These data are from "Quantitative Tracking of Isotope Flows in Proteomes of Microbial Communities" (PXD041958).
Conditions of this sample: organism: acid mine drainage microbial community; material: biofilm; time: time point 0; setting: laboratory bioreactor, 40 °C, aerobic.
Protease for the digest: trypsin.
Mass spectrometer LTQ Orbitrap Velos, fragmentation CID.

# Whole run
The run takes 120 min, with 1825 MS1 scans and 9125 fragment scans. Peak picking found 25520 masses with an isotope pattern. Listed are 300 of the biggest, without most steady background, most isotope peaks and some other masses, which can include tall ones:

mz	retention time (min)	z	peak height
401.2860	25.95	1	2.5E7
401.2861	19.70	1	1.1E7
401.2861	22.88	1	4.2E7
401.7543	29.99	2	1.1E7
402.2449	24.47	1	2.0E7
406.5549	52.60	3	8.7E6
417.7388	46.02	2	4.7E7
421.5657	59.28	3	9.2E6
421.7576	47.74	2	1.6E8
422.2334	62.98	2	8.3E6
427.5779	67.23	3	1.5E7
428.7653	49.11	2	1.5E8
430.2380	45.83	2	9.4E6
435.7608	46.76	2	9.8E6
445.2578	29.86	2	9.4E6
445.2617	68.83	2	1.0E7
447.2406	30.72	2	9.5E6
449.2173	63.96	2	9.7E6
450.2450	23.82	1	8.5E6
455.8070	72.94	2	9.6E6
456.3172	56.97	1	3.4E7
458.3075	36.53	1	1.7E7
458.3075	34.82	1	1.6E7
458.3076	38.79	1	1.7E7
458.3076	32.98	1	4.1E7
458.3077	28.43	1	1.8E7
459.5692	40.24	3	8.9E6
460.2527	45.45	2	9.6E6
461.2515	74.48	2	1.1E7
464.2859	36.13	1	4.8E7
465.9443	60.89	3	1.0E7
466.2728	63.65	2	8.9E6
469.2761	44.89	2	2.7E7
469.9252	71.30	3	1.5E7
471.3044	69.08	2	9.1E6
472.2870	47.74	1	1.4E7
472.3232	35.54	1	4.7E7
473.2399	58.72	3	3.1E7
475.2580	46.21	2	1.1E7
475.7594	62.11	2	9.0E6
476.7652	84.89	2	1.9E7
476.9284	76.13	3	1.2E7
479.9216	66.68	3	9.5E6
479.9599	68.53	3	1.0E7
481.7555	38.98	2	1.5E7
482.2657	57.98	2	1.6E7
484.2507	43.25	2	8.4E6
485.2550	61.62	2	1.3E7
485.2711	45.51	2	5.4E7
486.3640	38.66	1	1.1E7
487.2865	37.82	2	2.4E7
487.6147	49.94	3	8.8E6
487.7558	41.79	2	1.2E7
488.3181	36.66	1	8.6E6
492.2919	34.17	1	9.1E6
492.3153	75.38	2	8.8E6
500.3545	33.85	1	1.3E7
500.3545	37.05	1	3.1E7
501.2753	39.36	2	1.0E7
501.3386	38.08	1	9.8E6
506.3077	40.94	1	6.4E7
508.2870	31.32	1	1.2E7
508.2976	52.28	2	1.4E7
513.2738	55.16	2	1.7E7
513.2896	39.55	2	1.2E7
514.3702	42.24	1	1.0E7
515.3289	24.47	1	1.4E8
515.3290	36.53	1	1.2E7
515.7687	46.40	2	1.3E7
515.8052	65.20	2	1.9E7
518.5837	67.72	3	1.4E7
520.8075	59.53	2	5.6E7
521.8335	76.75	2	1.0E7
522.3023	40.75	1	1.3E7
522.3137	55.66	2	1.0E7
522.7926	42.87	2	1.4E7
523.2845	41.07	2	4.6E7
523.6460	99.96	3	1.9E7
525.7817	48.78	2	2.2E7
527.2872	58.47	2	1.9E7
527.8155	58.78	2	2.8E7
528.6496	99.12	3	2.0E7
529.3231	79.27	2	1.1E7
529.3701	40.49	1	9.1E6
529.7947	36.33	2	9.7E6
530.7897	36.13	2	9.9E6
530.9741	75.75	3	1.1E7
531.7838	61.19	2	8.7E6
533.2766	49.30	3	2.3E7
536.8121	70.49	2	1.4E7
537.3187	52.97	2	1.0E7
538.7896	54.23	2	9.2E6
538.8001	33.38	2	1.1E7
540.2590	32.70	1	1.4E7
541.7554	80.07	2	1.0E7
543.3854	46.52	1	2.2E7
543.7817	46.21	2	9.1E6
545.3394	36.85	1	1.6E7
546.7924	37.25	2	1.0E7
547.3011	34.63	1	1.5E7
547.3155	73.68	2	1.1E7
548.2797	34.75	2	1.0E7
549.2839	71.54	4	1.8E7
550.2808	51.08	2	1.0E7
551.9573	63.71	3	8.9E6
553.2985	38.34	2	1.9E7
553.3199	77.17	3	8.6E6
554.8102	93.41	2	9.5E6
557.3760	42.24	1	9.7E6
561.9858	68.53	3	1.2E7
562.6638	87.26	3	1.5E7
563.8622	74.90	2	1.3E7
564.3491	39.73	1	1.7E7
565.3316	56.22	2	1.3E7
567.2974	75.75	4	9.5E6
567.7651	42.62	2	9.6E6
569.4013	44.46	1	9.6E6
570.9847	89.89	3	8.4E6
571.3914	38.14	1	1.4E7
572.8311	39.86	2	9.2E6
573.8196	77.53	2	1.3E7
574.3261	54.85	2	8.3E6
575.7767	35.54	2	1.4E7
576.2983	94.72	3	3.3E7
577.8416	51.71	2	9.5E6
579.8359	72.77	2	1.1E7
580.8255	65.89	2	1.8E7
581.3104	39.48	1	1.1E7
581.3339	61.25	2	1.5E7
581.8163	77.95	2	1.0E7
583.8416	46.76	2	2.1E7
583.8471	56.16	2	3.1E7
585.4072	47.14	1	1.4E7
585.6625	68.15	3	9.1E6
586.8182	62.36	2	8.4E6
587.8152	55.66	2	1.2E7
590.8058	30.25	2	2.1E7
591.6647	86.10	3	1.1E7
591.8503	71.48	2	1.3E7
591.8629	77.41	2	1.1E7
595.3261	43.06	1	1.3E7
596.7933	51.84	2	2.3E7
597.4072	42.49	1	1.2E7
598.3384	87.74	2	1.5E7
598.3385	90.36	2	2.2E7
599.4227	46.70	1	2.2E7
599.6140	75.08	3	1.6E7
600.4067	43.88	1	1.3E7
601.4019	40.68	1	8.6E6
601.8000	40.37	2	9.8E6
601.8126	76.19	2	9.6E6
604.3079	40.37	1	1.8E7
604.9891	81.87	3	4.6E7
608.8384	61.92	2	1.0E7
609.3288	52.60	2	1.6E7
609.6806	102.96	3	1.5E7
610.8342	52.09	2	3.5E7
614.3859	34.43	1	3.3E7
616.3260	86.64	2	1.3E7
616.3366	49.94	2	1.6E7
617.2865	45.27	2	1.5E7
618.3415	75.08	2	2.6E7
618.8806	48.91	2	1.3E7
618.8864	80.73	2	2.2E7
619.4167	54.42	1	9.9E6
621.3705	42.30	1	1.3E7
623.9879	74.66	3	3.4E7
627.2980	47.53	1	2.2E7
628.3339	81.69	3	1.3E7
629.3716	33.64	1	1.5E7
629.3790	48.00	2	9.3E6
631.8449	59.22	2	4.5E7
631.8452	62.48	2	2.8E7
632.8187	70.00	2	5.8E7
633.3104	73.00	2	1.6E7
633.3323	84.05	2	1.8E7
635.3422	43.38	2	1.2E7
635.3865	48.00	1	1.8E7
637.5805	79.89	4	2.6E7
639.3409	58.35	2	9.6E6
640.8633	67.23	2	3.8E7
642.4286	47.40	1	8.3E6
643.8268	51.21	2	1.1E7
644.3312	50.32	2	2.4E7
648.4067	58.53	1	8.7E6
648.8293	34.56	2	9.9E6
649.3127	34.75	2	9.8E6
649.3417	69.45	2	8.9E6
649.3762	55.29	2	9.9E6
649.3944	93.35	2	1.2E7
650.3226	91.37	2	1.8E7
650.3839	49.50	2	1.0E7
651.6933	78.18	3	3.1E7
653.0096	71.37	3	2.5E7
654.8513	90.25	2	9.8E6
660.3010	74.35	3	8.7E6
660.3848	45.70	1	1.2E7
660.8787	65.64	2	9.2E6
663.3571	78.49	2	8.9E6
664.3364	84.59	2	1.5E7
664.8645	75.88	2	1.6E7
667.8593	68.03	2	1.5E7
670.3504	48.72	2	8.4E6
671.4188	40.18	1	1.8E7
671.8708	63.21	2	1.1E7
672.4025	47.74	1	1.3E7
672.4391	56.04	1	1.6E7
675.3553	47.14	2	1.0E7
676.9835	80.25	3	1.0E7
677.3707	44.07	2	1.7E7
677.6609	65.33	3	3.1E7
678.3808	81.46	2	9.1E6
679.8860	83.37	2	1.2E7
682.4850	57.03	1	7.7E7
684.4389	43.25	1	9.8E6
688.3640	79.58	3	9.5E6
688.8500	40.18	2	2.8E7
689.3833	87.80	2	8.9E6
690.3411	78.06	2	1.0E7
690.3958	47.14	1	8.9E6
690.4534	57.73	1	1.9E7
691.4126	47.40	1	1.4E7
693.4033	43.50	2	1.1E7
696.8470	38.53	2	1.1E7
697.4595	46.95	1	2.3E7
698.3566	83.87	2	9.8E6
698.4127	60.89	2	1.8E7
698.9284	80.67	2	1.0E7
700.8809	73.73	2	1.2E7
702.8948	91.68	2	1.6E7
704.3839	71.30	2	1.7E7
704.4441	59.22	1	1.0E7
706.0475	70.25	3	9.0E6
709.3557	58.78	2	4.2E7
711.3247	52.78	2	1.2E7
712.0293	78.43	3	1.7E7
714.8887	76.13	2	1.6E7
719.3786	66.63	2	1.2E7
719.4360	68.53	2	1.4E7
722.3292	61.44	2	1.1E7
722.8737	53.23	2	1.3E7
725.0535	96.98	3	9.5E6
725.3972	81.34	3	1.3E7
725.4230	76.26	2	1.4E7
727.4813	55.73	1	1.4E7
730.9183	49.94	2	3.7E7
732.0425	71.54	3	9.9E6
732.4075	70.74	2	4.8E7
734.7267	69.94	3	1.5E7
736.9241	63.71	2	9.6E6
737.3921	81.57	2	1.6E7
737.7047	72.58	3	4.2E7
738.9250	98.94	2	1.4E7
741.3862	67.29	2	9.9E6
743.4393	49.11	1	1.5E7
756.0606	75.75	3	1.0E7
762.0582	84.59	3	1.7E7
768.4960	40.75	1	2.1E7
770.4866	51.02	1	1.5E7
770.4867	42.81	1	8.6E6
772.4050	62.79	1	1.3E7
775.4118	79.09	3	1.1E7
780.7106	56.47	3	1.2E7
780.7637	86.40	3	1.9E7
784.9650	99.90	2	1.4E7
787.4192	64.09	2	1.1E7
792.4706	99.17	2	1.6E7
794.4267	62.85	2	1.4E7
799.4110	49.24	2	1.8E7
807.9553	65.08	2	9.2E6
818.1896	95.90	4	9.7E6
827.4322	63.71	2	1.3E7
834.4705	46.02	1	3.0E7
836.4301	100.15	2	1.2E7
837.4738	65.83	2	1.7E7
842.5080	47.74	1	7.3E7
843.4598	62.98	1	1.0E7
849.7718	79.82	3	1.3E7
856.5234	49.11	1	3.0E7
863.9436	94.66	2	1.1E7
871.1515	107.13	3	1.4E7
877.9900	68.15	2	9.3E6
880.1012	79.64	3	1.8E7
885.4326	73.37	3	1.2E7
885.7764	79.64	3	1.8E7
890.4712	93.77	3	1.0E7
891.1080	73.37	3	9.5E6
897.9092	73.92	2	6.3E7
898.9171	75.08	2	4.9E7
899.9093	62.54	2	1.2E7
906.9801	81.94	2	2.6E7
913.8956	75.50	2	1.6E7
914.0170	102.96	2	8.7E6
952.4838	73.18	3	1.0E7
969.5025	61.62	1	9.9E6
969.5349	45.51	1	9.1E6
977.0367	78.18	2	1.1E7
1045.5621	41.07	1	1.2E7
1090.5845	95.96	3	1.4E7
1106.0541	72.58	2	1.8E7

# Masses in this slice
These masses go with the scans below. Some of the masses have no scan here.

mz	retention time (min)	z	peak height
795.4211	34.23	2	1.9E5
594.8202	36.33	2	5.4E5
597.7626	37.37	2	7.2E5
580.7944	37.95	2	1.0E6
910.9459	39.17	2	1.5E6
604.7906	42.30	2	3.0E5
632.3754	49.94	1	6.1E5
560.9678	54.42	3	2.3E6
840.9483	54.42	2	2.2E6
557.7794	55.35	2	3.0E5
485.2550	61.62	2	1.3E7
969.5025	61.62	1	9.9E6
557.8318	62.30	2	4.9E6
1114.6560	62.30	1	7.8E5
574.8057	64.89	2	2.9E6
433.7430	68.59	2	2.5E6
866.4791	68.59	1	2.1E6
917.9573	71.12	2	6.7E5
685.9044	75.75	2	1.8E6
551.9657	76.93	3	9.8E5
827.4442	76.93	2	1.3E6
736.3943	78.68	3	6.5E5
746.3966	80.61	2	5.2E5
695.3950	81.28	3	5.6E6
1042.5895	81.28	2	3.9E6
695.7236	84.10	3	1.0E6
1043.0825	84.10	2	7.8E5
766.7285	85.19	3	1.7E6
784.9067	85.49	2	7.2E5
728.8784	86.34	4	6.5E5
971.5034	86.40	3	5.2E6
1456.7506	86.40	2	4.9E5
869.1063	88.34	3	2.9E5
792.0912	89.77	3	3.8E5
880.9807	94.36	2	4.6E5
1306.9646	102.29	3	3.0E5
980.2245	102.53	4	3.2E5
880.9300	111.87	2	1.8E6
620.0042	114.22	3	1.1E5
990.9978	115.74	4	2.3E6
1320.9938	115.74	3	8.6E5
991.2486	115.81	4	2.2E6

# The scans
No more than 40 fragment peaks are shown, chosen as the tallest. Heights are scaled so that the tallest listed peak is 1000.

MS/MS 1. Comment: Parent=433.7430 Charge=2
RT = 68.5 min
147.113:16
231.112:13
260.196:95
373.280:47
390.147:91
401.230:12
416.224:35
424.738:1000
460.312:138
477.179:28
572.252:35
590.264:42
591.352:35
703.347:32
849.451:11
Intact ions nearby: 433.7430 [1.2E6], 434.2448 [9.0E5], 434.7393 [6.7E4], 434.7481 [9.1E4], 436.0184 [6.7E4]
Putative peptide: QFMSILK
Estimated probability: 0.99
Peaks accounted for:
mz,ion
147.113,y1
260.196,y2
373.280,y3
390.147,b3-NH3
424.738,precursor-H2O^2+
460.312,y4
477.179,b4-NH3
590.264,b5-NH3
591.352,y5
703.347,b6-NH3

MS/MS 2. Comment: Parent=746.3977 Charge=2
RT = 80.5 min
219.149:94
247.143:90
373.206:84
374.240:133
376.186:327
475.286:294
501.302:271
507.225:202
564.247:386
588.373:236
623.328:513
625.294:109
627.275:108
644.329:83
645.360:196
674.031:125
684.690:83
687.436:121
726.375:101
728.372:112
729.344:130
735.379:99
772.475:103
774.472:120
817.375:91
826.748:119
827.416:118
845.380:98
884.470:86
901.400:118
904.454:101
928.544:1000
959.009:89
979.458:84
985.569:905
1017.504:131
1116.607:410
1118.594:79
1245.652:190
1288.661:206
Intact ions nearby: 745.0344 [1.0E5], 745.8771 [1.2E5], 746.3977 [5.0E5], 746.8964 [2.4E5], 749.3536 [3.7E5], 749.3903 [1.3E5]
Putative peptide: FVEMGPGSVLTGLGK
Estimated probability: 0.50
Could also be: FVEMGPGSVLTGIGK - 0.50
I/L variants: identical fragment masses.
Peaks accounted for (first sequence):
mz,ion
219.149,a2
247.143,b2
374.240,y4
376.186,b3
475.286,y5
507.225,b4
564.247,b5
588.373,y6
623.328,y13^2+
687.436,y7
774.472,y8
928.544,y10
985.569,y11
1017.504,b10
1116.607,y12
1245.652,y13
1288.661,b13

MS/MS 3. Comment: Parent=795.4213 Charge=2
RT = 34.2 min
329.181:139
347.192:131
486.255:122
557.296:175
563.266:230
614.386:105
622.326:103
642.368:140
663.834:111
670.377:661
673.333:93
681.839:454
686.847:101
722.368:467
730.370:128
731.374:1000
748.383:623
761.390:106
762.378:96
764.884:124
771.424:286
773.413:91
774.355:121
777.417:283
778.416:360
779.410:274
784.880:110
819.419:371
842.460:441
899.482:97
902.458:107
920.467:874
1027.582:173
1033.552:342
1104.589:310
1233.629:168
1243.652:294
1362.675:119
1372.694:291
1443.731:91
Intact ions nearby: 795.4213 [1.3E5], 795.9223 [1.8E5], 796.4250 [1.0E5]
Putative peptide: KVEEAITAGKTDEAK
Estimated probability: 0.99
Peaks accounted for:
mz,ion
329.181,y3-H2O
347.192,y3
486.255,b4
557.296,b5
563.266,y5
622.326,b12^2+
670.377,b6
673.333,y13-NH3^2+
681.839,y13^2+
686.847,b13^2+
722.368,b14^2+
730.370,y7-H2O
731.374,y14^2+
748.383,y7
771.424,b7
819.419,y8
842.460,b8
899.482,b9
902.458,y9-H2O
920.467,y9
1027.582,b10
1033.552,y10
1104.589,y11
1233.629,y12
1243.652,b12
1362.675,y13
1372.694,b13
1443.731,b14

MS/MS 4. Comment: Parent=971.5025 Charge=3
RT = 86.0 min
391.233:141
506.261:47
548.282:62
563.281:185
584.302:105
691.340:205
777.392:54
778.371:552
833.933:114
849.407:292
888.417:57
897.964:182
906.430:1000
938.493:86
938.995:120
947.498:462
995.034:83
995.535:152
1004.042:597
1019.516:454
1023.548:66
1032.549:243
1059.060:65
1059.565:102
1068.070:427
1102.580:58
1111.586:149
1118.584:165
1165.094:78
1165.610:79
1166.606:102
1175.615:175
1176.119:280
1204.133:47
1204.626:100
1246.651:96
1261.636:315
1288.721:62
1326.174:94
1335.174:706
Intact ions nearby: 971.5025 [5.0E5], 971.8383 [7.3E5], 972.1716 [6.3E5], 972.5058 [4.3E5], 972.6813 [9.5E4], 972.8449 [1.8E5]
Putative peptide: AGPSTGLPTKTEQGDLLQVLGASQGDFPK
Estimated probability: 0.90
Peaks accounted for:
mz,ion
391.233,y3
506.261,y4
563.281,y5
584.302,b7
691.340,y6
777.392,b16^2+
778.371,y7
833.933,b17^2+
849.407,y8
888.417,y9-H2O
897.964,b18^2+
906.430,y9
938.493,b19-H2O^2+
938.995,b19-H2O^2+ M+1
947.498,b19^2+
995.034,b20-H2O^2+
995.535,b20-NH3^2+
1004.042,b20^2+
1019.516,y10
1023.548,b21-H2O^2+
1032.549,b21^2+
1059.060,b22-H2O^2+
1059.565,b22-NH3^2+
1068.070,b22^2+
1102.580,b23-H2O^2+
1111.586,b23^2+
1118.584,y11
1165.094,y22^2+
1166.606,b24-H2O^2+
1175.615,b24^2+
1176.119,b24^2+ M+1
1204.133,b25^2+
1204.626,b25^2+ M+1
1246.651,y12
1261.636,b26^2+
1326.174,b27-H2O^2+
1335.174,b27^2+

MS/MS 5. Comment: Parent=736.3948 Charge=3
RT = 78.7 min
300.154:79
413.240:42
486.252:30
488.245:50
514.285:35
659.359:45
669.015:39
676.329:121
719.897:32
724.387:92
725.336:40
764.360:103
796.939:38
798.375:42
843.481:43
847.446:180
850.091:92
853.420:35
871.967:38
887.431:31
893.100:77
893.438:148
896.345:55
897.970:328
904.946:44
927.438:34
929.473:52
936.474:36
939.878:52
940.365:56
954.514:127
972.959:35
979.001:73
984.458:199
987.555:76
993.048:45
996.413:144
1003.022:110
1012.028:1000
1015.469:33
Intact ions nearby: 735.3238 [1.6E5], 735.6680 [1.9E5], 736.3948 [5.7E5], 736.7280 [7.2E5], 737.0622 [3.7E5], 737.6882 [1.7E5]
Putative peptide: AIDLTTNEILWGSQYQVKK
Estimated probability: 0.90
Peaks accounted for:
mz,ion
300.154,b3
413.240,b4
514.285,b5
847.446,y14^2+
897.970,y15^2+
954.514,y16^2+
1003.022,y17-H2O^2+
1012.028,y17^2+

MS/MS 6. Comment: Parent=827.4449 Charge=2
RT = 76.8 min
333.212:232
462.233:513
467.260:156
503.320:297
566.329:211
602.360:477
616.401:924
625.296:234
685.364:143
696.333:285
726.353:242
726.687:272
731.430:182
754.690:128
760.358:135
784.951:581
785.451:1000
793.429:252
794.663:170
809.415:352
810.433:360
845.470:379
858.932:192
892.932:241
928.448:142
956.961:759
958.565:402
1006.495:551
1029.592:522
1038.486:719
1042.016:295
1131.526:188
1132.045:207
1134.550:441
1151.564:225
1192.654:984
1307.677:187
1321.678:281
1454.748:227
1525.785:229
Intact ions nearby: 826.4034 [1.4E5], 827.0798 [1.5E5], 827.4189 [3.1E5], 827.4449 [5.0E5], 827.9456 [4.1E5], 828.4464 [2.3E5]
Putative peptide: KAFDYALNDIGISVK
Estimated probability: 0.99
Peaks accounted for:
mz,ion
333.212,y3
462.233,b4
503.320,y5
616.401,y6
625.296,b5
696.333,b6
731.430,y7
809.415,b7
845.470,y8
1029.592,y10
1038.486,b9
1134.550,b10-NH3
1151.564,b10
1192.654,y11
1307.677,y12
1321.678,b12
1454.748,y13
1525.785,y14

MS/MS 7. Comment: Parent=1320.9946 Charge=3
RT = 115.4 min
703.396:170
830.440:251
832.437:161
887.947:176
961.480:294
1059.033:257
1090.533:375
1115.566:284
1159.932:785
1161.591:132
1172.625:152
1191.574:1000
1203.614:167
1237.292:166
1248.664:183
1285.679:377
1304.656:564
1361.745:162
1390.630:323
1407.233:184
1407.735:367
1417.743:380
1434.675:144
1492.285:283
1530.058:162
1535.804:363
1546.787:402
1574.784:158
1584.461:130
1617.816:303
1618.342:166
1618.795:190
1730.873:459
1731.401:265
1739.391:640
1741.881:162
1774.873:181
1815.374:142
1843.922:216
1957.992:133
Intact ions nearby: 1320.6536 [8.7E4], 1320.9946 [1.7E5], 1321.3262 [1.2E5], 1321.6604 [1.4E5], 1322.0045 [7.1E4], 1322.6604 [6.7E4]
Putative peptide: SYTMPFYSGIKDGGLIIINDDIELLTEEEKEDLAK at M+1
Estimated probability: 0.99
Peaks accounted for:
mz,ion
703.396,y6
830.440,y14^2+
832.437,y7
887.947,y15^2+
961.480,y8
1059.033,y18^2+
1090.533,y9
1115.566,y19^2+
1191.574,y10
1203.614,y32^3+
1237.292,y33^3+
1248.664,y22-NH3^2+
1285.679,y23^2+
1304.656,y11
1390.630,b12
1407.233,y25^2+
1407.735,y25^2+ M+1
1417.743,y12
1492.285,y27^2+
1535.804,y28^2+
1546.787,y13
1739.391,y31^2+
1774.873,y15
1815.374,b32^2+
1843.922,b17

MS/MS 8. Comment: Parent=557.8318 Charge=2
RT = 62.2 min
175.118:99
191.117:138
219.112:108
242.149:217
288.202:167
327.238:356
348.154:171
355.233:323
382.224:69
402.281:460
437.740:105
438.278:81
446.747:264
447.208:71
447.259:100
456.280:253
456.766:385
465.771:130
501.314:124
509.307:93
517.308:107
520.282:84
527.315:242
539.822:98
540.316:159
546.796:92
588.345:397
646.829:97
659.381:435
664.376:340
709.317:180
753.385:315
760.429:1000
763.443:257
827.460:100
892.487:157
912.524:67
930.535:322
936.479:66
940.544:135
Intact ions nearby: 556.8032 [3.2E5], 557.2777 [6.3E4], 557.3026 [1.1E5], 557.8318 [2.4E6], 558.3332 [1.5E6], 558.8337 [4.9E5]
Putative peptide: ALGLTASNVIR
Estimated probability: 0.99
Peaks accounted for:
mz,ion
175.118,y1
242.149,b3
288.202,y2
327.238,a4
355.233,b4
456.280,b5
456.766,y9-H2O^2+
465.771,y9^2+
501.314,y4
509.307,b6-H2O
527.315,b6
588.345,y5
659.381,y6
760.429,y7
827.460,b9
912.524,y9-H2O
930.535,y9
940.544,b10

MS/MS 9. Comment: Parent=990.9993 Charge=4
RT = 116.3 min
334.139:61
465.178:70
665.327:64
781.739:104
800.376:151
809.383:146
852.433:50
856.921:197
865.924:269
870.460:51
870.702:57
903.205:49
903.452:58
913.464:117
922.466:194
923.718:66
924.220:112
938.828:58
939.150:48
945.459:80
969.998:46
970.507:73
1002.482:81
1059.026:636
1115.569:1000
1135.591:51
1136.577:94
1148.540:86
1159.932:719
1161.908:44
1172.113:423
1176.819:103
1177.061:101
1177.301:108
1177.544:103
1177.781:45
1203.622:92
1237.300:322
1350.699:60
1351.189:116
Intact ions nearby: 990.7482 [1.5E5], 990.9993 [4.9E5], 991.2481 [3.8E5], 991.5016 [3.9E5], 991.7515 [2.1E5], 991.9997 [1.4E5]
Putative peptide: SYTMPFYSGIKDGGLIIINDDIELLTEEEKEDLAK at M+1
Estimated probability: 0.60
Could also be: anything else - 0.40
Peaks accounted for:
mz,ion
334.139,b3-H2O
465.178,b4-H2O
665.327,internal PFYSGI
781.739,y20^3+
800.376,b15-H2O^2+
809.383,b15^2+
856.921,b16-H2O^2+
865.924,b16^2+
913.464,b17-H2O^2+
922.466,b17^2+
945.459,y16^2+
969.998,b18-H2O^2+
970.507,b18-H2O^2+ M+1
1002.482,y17^2+
1059.026,y18^2+
1115.569,y19^2+
1159.932,y31^3+
1172.113,y20^2+
1203.622,y32^3+
1237.300,y33^3+

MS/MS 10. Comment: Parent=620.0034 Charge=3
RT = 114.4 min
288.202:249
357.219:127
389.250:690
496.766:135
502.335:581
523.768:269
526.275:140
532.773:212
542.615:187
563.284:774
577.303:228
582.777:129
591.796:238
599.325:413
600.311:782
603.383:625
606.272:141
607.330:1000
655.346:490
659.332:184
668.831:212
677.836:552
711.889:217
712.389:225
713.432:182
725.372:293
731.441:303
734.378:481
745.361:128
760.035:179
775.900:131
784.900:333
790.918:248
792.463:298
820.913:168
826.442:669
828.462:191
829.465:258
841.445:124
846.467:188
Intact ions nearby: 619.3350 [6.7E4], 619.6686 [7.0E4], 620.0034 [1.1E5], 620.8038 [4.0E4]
Putative peptide: no reliable match

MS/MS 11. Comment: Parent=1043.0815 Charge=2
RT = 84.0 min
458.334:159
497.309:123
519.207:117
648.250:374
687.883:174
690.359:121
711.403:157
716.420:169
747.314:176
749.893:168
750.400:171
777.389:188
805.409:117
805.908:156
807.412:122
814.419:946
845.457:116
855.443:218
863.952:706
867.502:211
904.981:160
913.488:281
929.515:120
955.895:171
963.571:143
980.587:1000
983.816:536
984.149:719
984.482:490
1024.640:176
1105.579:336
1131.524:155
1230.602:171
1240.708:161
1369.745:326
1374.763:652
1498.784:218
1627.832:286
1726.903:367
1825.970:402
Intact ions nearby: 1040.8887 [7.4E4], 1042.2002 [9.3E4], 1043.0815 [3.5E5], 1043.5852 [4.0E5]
Putative peptide: NLGLVVDRLPYQ[Deamidated]EEVVIK
Estimated probability: 0.99
Peaks accounted for:
mz,ion
458.334,y4
497.309,b5
519.207,internal PYQ[Deamidated]E
648.250,internal PYQ[Deamidated]EE
687.883,y11^2+
711.403,b7
716.420,y6
747.314,internal PYQ[Deamidated]EEV
749.893,b13^2+
750.400,b13^2+ M+1
805.409,b14-H2O^2+
805.908,b14-NH3^2+
814.419,b14^2+
845.457,y7
855.443,b15-NH3^2+
863.952,b15^2+
867.502,b8
904.981,b16-NH3^2+
913.488,b16^2+
929.515,y16^2+
963.571,b9-NH3
980.587,b9
1105.579,y9
1240.708,b11
1369.745,b12
1374.763,y11
1498.784,b13
1627.832,b14
1726.903,b15
1825.970,b16

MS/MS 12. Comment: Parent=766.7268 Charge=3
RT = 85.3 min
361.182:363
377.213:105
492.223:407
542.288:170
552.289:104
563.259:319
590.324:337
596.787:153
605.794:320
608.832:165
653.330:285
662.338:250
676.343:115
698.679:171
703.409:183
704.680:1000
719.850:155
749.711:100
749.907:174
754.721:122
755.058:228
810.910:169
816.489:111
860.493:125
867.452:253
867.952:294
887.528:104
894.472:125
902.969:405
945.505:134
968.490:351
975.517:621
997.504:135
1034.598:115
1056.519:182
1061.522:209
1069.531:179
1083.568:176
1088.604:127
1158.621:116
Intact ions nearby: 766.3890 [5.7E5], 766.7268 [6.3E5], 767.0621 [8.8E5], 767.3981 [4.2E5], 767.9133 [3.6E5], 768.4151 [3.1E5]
Putative peptide: ALPFTKPLTYTEEEIAMGER at M+2
Estimated probability: 0.75
Could also be: anything else - 0.25
Peaks accounted for:
mz,ion
361.182,y3
492.223,y4
563.259,y5
608.832,b11-NH3^2+
676.343,y6
704.680,y18^3+
810.910,b14^2+
867.452,b15^2+
867.952,b15^2+ M+1
902.969,b16^2+
968.490,b17^2+
1056.519,y18^2+
1061.522,b19^2+

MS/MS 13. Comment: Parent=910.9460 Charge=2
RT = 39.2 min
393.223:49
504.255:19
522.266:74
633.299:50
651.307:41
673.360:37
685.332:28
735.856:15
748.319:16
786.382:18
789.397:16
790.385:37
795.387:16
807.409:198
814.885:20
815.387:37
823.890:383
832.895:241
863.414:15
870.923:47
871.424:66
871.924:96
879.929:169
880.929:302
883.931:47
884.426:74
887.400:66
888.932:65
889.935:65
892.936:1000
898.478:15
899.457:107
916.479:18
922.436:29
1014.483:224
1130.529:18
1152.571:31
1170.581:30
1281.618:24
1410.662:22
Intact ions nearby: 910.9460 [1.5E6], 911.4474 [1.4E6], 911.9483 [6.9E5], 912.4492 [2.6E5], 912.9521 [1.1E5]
Putative peptide: no confident match

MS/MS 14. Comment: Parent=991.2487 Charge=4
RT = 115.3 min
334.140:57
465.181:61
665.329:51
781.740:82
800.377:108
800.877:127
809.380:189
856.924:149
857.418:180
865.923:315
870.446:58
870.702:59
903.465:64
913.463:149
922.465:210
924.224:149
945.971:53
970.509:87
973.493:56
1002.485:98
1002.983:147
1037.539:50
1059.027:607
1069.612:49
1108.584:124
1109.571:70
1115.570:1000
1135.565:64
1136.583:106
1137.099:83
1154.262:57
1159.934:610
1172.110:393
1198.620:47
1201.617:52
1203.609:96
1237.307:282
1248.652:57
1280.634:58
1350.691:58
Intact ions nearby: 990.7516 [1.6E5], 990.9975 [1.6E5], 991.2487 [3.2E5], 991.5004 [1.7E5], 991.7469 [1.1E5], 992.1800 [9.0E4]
Putative peptide: SYTMPFYSGIKDGGLIIINDDIELLTEEEKEDLAK at M+2
Estimated probability: 0.60
Could also be: anything else - 0.40
Peaks accounted for:
mz,ion
334.140,b3-H2O
465.181,b4-H2O
665.329,internal PFYSGI
781.740,y20^3+
800.377,b15-H2O^2+
800.877,b15-NH3^2+
809.380,b15^2+
856.924,b16-H2O^2+
857.418,b16-NH3^2+
865.923,b16^2+
913.463,b17-H2O^2+
922.465,b17^2+
1002.485,y17^2+
1002.983,y17^2+ M+1
1059.027,y18^2+
1115.570,y19^2+
1159.934,y31^3+
1172.110,y20^2+
1203.609,y32^3+
1237.307,y33^3+
1248.652,y22-NH3^2+

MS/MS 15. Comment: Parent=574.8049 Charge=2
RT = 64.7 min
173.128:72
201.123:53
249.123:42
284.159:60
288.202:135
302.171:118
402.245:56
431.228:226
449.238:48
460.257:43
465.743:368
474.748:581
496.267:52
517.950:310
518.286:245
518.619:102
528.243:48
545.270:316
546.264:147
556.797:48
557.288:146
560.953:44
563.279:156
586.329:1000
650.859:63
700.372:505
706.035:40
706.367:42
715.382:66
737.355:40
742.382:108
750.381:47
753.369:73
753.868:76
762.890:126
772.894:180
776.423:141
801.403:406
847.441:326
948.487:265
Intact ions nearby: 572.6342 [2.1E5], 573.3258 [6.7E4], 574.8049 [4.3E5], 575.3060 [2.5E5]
Putative peptide: SLTFNPSNLR
Estimated probability: 0.99
Peaks accounted for:
mz,ion
173.128,a2
201.123,b2
249.123,internal TF
284.159,b3-H2O
288.202,y2
302.171,b3
402.245,y3
431.228,b4-H2O
449.238,b4
465.743,y8-H2O^2+
474.748,y8^2+
545.270,b5-H2O
563.279,b5
586.329,y5
700.372,y6
847.441,y7
948.487,y8

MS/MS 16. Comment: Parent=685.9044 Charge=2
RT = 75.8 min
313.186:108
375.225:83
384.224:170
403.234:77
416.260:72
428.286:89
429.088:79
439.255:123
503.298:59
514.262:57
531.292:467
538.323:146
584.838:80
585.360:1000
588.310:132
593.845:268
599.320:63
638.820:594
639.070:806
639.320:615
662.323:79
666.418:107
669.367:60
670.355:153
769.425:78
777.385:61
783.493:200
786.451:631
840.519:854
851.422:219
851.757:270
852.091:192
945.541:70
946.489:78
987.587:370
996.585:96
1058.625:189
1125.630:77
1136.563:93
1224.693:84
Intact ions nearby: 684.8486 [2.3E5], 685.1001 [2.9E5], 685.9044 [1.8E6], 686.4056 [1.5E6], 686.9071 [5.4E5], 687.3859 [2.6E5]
Putative peptide: IAQAFGVVPIEVK
Estimated probability: 0.99
Peaks accounted for:
mz,ion
313.186,b3
375.225,y3
384.224,b4
403.234,internal FGVV
439.255,internal VPIE
503.298,a5
514.262,b5-NH3
531.292,b5
584.838,y11-H2O^2+
585.360,y5
588.310,b6
593.845,y11^2+
666.418,y6-H2O
669.367,b7-H2O
670.355,b7-NH3
769.425,b8-NH3
783.493,y7
786.451,b8
840.519,y8
987.587,y9
996.585,b10
1058.625,y10
1125.630,b11
1224.693,b12

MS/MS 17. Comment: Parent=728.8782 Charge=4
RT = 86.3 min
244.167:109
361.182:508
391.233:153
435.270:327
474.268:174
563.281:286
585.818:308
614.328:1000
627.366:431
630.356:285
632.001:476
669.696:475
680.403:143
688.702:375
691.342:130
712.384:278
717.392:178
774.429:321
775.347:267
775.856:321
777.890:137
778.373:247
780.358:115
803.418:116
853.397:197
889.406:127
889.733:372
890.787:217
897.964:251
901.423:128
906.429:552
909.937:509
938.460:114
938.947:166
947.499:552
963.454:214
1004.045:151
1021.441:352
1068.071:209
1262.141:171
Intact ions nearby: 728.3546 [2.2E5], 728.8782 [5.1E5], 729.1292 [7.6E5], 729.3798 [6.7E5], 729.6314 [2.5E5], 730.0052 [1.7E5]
Same neutral mass as scan 4, at another charge and at about the same time. Shared peaks include that scan's b19^2+, b20^2+, b22^2+, y3, y5, y6, y7 and y9.
Putative peptide: AGPSTGLPTKTEQGDLLQVLGASQGDFPK
Estimated probability: 0.90
Peaks accounted for:
mz,ion
244.167,y2
391.233,y3
563.281,y5
691.342,y6
778.373,y7
889.406,y9-NH3
897.964,b18^2+
906.429,y9
947.499,b19^2+
1004.045,b20^2+
1068.071,b22^2+

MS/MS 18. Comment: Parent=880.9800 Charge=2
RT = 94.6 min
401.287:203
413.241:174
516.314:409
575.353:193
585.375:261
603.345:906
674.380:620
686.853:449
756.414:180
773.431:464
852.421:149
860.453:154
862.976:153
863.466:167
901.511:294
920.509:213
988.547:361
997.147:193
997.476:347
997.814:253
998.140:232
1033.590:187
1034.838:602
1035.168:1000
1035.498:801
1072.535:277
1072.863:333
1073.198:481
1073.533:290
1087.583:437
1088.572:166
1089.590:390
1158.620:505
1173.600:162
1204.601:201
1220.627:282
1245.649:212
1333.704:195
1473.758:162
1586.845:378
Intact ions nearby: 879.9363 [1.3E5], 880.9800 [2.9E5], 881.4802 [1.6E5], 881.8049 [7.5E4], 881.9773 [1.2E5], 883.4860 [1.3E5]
Putative peptide: NTVIIMTSNIASDIIR
Estimated probability: 0.99
Peaks accounted for:
mz,ion
401.287,y3
516.314,y4
603.345,y5
674.380,y6
773.431,b7
860.453,b8
901.511,y8
988.547,y9
1087.583,b10
1089.590,y10
1158.620,b11
1220.627,y11
1245.649,b12
1333.704,y12
1473.758,b14
1586.845,b15

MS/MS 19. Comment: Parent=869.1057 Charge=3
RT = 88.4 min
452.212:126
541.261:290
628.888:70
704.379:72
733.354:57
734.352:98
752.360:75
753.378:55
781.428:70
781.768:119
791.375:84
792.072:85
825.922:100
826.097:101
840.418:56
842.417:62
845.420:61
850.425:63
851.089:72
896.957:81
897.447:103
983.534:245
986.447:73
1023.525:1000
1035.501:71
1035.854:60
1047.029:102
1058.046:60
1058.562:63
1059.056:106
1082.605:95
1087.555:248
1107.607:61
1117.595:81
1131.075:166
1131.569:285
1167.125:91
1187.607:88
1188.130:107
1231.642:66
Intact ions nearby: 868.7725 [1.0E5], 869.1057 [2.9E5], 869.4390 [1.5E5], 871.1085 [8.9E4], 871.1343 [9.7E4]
Putative peptide: ETLSGAPGVLVWDDPAHDLYPVPR at M+1
Estimated probability: 0.90
Peaks accounted for:
mz,ion
541.261,b6-H2O
840.418,y14^2+
896.957,y15^2+
1023.525,y18^2+
1059.056,y19^2+
1087.555,y20^2+
1131.075,y21^2+
1131.569,y21^2+ M+1
1187.607,y22^2+

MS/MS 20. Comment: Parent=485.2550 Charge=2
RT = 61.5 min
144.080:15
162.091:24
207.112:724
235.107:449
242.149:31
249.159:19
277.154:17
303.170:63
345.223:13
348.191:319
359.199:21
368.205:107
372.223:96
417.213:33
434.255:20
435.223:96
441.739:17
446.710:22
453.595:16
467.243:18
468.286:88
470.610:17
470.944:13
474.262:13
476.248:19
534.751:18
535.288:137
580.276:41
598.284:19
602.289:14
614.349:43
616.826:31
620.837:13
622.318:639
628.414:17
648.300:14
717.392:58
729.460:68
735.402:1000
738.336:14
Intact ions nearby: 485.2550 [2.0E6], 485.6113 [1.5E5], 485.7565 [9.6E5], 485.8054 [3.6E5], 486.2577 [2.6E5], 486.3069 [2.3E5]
Putative peptide: SFLSYPGAK
Estimated probability: 0.99
Peaks accounted for:
mz,ion
207.112,a2
235.107,b2
348.191,b3
359.199,y7-H2O^2+
368.205,y7^2+
372.223,y4
417.213,b4-H2O
435.223,b4
441.739,y8^2+
476.248,precursor-H2O^2+
535.288,y5
580.276,b5-H2O
598.284,b5
622.318,y6
717.392,y7-H2O
735.402,y7

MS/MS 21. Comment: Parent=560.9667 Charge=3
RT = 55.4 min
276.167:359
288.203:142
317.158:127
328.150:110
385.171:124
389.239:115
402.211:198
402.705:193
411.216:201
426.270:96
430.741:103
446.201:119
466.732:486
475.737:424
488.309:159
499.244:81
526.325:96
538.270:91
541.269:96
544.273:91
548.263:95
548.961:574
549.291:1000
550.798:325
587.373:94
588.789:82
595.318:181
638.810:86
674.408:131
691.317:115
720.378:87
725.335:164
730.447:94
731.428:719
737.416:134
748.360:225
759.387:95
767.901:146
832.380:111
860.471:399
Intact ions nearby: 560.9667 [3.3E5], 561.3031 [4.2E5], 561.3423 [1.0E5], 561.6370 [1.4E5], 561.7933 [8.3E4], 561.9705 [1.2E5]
Putative peptide: QISHNAGLEGSVVLQ[Deamidated]K
Estimated probability: 0.98
Peaks accounted for:
mz,ion
317.158,b6-H2O^2+
389.239,y3
402.211,b8-H2O^2+
402.705,b8-NH3^2+
411.216,b8^2+
430.741,y8^2+
466.732,b9-H2O^2+
475.737,b9^2+
488.309,y4
587.373,y5
588.789,b12-NH3^2+
674.408,y6
691.317,b7-NH3
720.378,y14^2+
731.428,y7
759.387,b15-NH3^2+
767.901,b15^2+
860.471,y8

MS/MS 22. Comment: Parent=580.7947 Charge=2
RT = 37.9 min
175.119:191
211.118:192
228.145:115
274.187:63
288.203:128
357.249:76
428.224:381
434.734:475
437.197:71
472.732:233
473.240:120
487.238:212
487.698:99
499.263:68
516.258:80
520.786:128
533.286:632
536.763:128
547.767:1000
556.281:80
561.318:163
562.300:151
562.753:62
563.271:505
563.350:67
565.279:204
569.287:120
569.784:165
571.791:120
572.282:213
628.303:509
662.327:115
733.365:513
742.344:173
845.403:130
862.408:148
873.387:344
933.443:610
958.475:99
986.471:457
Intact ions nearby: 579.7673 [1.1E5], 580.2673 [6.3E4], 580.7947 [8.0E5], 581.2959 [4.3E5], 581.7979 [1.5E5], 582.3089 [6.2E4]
Putative peptide: ARAQ[Deamidated]AENMIR
Estimated probability: 0.99
Peaks accounted for:
mz,ion
175.119,y1
211.118,b2-NH3
228.145,b2
288.203,y2
428.224,b4
437.197,b8^2+
499.263,b5
516.258,y4-NH3
533.286,y4
536.763,y9-NH3^2+
571.791,precursor-H2O^2+
572.282,precursor-NH3^2+
628.303,b6
662.327,y5
733.365,y6
742.344,b7
862.408,y7
873.387,b8
933.443,y8
958.475,a9
986.471,b9

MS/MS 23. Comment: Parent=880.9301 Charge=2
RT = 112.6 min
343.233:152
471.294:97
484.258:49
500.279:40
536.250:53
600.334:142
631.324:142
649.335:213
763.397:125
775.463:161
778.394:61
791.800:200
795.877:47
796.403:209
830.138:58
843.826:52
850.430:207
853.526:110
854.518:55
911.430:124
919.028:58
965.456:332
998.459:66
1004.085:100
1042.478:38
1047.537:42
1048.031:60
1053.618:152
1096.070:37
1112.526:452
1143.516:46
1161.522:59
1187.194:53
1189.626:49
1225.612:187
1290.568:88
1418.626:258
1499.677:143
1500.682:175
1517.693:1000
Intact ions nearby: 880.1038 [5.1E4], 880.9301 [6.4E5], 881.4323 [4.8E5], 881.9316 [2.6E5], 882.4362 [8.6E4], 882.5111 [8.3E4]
Putative peptide: GLFSMLFN[Deamidated]SYEQVPK
Estimated probability: 0.99
Peaks accounted for:
mz,ion
343.233,y3
471.294,y4
536.250,b5
600.334,y5
631.324,b6-H2O
649.335,b6
763.397,y6
778.394,b7-H2O
795.877,y13^2+
796.403,b7
850.430,y7
911.430,b8
965.456,y8
998.459,b9
1112.526,y9
1143.516,b10-H2O
1161.522,b10
1225.612,y10
1290.568,b11
1418.626,b12
1499.677,b13-H2O
1500.682,b13-H2O M+1
1517.693,b13

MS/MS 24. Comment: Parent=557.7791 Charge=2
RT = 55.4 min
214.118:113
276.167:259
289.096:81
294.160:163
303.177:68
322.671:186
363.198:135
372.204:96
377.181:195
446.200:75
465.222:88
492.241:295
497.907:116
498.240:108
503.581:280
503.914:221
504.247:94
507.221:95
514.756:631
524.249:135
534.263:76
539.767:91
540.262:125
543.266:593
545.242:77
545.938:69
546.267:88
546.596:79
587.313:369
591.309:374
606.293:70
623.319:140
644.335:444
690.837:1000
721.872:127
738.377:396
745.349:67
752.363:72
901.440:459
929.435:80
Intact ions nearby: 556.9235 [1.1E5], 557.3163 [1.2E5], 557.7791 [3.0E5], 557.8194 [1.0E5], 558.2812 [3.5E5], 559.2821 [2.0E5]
Putative peptide: VNYFVESTR
Estimated probability: 0.99
Peaks accounted for:
mz,ion
214.118,b2
276.167,y2
363.198,y3
377.181,b3
492.241,y4
507.221,b4-NH3
524.249,b4
591.309,y5
606.293,b5-NH3
623.319,b5
738.377,y6
752.363,b6
901.440,y7

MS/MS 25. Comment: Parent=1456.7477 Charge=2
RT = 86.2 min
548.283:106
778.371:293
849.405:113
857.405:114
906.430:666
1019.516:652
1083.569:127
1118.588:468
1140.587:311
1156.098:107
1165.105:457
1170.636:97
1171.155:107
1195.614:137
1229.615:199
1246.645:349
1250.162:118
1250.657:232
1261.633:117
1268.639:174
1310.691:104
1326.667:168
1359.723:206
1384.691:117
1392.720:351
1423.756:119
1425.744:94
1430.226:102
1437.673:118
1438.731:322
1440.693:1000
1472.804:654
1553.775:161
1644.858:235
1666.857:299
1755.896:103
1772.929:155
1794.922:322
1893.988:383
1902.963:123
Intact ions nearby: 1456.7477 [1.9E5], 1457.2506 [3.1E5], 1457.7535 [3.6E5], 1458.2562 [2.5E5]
The same neutral mass as scan 4, in a different charge state and at about the same time. The peaks in common include that scan's b26^2+, y7, y8, y9, y10, y11, y12 and y22^2+.
Putative peptide: AGPSTGLPTKTEQGDLLQVLGASQGDFPK
Estimated probability: 0.99
Peaks accounted for:
mz,ion
778.371,y7
849.405,y8
906.430,y9
1019.516,y10
1118.588,y11
1140.587,b12
1156.098,y22-H2O^2+
1165.105,y22^2+
1195.614,b25-NH3^2+
1229.615,y12-NH3
1246.645,y12
1250.162,y24^2+
1250.657,y24^2+ M+1
1261.633,b26^2+
1268.639,b13
1326.667,b27-NH3^2+
1359.723,y13
1392.720,y27^2+
1440.693,b15
1472.804,y14
1553.775,b16
1644.858,y16
1666.857,b17
1755.896,y17-NH3
1772.929,y17
1794.922,b18
1893.988,b19

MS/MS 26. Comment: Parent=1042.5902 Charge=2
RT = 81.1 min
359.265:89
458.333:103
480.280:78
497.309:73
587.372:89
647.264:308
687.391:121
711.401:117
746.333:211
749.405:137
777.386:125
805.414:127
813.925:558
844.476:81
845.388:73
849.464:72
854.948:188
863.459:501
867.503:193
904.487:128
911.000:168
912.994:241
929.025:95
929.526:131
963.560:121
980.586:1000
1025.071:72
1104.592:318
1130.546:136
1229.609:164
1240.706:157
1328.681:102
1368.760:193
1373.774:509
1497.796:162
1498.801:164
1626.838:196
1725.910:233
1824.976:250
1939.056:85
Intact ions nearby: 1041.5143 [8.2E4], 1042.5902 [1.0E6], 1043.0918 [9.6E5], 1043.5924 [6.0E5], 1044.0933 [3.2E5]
Against scan 11, this peptide measures about 0.98 Da lighter. Shared peaks include that scan's b5, b7, b8, b9, b11 and y4. Shifted by that mass, divided by the ion's charge: scan 11's b12 to 1368.760, b13 to 1497.796, b13^2+ to 749.405, b14 to 1626.838, b14^2+ to 813.925.
Putative peptide: NLGLVVDRLPYQEEVVIK
Estimated probability: 0.99
Peaks accounted for:
mz,ion
359.265,y3
458.333,y4
480.280,b5-NH3
497.309,b5
587.372,y5
647.264,internal PYQEE
687.391,y11^2+
711.401,b7
746.333,internal PYQEEV
749.405,b13^2+
805.414,b14-NH3^2+
813.925,b14^2+
844.476,y7
854.948,b15-NH3^2+
863.459,b15^2+
867.503,b8
904.487,b16-NH3^2+
912.994,b16^2+
929.025,y16^2+
929.526,y16^2+ M+1
963.560,b9-NH3
980.586,b9
1104.592,y9
1240.706,b11
1368.760,b12
1373.774,y11
1497.796,b13
1498.801,b13 M+1
1626.838,b14
1725.910,b15
1824.976,b16

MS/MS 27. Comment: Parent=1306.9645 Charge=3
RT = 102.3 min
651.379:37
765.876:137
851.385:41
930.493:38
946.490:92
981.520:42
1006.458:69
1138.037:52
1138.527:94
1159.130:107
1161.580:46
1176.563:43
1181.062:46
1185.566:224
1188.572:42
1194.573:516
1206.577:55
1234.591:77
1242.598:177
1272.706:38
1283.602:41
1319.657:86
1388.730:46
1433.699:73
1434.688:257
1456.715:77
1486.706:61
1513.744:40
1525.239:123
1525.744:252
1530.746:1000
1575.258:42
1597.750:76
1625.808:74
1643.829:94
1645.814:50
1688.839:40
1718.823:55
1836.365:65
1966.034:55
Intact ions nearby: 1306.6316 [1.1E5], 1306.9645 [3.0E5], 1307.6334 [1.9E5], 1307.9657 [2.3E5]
Putative peptide: AFTYGETVHSLIDYGEFESKLPPNFEPVEMIETK at M+1
Estimated probability: 0.90
Peaks accounted for:
mz,ion
765.876,y13^2+
851.385,b8-H2O
946.490,y8
1006.458,b9
1138.037,b20^2+
1185.566,b21-H2O^2+
1188.572,b11-H2O
1194.573,b21^2+
1206.577,b11
1234.591,b22-NH3^2+
1242.598,y21^2+
1319.657,b12
1433.699,y12
1434.688,b13
1456.715,y25^2+
1486.706,b26^2+
1525.239,y26^2+
1525.744,y26^2+ M+1
1530.746,y13
1597.750,b14
1625.808,y14-H2O
1643.829,y14

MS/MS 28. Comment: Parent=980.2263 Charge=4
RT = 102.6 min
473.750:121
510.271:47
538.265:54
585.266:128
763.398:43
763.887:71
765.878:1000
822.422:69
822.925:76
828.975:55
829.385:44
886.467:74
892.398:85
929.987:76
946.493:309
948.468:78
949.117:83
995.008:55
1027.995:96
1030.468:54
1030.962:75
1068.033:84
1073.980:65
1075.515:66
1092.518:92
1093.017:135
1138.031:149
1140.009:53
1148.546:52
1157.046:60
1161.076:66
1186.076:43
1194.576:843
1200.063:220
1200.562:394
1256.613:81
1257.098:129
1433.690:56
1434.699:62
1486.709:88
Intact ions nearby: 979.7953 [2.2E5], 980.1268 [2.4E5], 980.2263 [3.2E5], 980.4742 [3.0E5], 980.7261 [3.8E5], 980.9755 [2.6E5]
Putative peptide: AFTYGETVHSLIDYGEFESKLPPNFEPVEMIETK
Estimated probability: 0.90
Peaks accounted for:
mz,ion
473.750,y8^2+
538.265,y9^2+
585.266,internal PPNFE
765.878,y13^2+
822.422,y14^2+
822.925,y14^2+ M+1
886.467,y15^2+
892.398,b16^2+
929.987,y16^2+
946.493,y8
948.468,b25^3+
1030.468,b18^2+
1030.962,b18^2+ M+1
1068.033,y18^2+
1073.980,b19^2+
1075.515,y9
1138.031,b20^2+
1161.076,y20^2+
1186.076,b21-NH3^2+
1194.576,b21^2+
1433.690,y12
1434.699,b13
1486.709,b26^2+

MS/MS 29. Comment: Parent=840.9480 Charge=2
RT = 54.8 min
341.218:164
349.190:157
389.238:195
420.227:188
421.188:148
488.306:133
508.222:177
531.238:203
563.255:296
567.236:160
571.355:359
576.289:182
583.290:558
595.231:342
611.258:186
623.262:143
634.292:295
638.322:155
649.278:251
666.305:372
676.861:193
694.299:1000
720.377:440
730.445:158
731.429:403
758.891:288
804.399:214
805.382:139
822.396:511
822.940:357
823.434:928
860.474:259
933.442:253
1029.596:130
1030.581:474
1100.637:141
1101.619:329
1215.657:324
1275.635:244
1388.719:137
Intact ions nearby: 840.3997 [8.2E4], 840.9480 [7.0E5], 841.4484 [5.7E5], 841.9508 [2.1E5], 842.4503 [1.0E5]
The same neutral mass as scan 21, at another charge. The peaks in common include that scan's y3, y4, y7, y8 and y14^2+.
Putative peptide: QISHNAGLEGSVVLQ[Deamidated]K
Estimated probability: 0.95
Peaks accounted for:
mz,ion
389.238,y3
488.306,y4
563.255,b5-NH3
634.292,b6-NH3
638.322,b13-NH3^2+
676.861,y13^2+
720.377,y14^2+
731.429,y7
758.891,b15-H2O^2+
804.399,b8-NH3
860.474,y8
933.442,b9-NH3
1030.581,y10
1101.619,y11
1215.657,y12
1275.635,b13-NH3
1388.719,b14-NH3

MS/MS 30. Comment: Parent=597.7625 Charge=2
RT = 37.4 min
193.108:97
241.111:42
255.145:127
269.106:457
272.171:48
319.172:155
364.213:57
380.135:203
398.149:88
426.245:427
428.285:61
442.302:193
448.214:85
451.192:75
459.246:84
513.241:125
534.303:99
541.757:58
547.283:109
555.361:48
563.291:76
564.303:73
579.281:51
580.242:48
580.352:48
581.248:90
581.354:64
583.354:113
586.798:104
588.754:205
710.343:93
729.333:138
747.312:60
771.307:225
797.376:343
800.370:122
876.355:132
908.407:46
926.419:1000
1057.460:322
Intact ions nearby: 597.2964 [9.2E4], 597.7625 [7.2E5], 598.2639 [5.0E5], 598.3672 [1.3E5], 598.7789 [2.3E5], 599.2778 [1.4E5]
Putative peptide: HMESYVESGR
Estimated probability: 0.99
Peaks accounted for:
mz,ion
241.111,a2
269.106,b2
319.172,y3
380.135,b3-H2O
398.149,b3
448.214,y4
547.283,y5
588.754,precursor-H2O^2+
710.343,y6
747.312,b6
797.376,y7
876.355,b7
908.407,y8-H2O
926.419,y8
1057.460,y9

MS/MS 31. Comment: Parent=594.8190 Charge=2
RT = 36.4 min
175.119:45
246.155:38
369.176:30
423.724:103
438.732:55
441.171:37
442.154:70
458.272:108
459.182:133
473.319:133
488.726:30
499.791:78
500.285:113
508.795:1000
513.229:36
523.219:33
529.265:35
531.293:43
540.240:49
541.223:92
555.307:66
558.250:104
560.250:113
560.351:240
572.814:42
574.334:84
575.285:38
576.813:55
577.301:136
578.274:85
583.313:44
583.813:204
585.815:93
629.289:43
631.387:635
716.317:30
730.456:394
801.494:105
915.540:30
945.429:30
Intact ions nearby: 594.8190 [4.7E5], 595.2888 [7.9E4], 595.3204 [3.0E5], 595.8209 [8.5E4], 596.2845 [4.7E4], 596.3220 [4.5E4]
Putative peptide: GDTNAVASGLKR
Estimated probability: 0.99
Peaks accounted for:
mz,ion
175.119,y1
441.171,b5-H2O
442.154,b5-NH3
458.272,y9^2+
459.182,b5
473.319,y4
499.791,y10-H2O^2+
500.285,y10-NH3^2+
508.795,y10^2+
540.240,b6-H2O
541.223,b6-NH3
558.250,b6
560.351,y5
585.815,precursor-H2O^2+
629.289,b7
631.387,y6
716.317,b8
730.456,y7
801.494,y8
915.540,y9

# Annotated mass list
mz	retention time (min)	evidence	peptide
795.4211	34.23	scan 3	KVEEAITAGKTDEAK
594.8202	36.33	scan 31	GDTNAVASGLKR
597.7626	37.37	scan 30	HMESYVESGR
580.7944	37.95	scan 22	ARAQ[Deamidated]AENMIR
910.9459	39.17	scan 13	not assigned
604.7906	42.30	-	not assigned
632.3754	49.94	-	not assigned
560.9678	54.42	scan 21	QISHNAGLEGSVVLQ[Deamidated]K
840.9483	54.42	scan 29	QISHNAGLEGSVVLQ[Deamidated]K
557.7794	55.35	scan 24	VNYFVESTR
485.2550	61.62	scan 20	SFLSYPGAK
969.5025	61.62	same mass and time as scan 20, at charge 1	SFLSYPGAK
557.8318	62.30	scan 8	ALGLTASNVIR
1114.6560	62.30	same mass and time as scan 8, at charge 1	ALGLTASNVIR
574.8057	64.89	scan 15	SLTFNPSNLR
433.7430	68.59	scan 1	QFMSILK
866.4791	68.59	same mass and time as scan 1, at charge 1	QFMSILK
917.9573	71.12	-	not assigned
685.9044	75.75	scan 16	IAQAFGVVPIEVK
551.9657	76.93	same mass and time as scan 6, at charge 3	KAFDYALNDIGISVK
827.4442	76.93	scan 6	KAFDYALNDIGISVK
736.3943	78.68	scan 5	AIDLTTNEILWGSQYQVKK
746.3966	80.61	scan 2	FVEMGPGSVLTGLGK (I or L uncertain)
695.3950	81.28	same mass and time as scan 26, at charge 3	NLGLVVDRLPYQEEVVIK
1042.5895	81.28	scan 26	NLGLVVDRLPYQEEVVIK
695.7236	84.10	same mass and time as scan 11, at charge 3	NLGLVVDRLPYQ[Deamidated]EEVVIK
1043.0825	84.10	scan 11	NLGLVVDRLPYQ[Deamidated]EEVVIK
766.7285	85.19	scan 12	ALPFTKPLTYTEEEIAMGER at M+2 (uncertain)
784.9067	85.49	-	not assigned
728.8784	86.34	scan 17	AGPSTGLPTKTEQGDLLQVLGASQGDFPK
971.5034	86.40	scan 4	AGPSTGLPTKTEQGDLLQVLGASQGDFPK
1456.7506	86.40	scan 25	AGPSTGLPTKTEQGDLLQVLGASQGDFPK
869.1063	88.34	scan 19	ETLSGAPGVLVWDDPAHDLYPVPR at M+1
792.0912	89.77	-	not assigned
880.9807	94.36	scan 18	NTVIIMTSNIASDIIR
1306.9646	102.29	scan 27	AFTYGETVHSLIDYGEFESKLPPNFEPVEMIETK at M+1
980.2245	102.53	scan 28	AFTYGETVHSLIDYGEFESKLPPNFEPVEMIETK
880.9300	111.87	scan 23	GLFSMLFN[Deamidated]SYEQVPK
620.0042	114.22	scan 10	not assigned
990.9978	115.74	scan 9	SYTMPFYSGIKDGGLIIINDDIELLTEEEKEDLAK at M+1 (uncertain)
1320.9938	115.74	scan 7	SYTMPFYSGIKDGGLIIINDDIELLTEEEKEDLAK at M+1
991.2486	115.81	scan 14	SYTMPFYSGIKDGGLIIINDDIELLTEEEKEDLAK at M+2 (uncertain)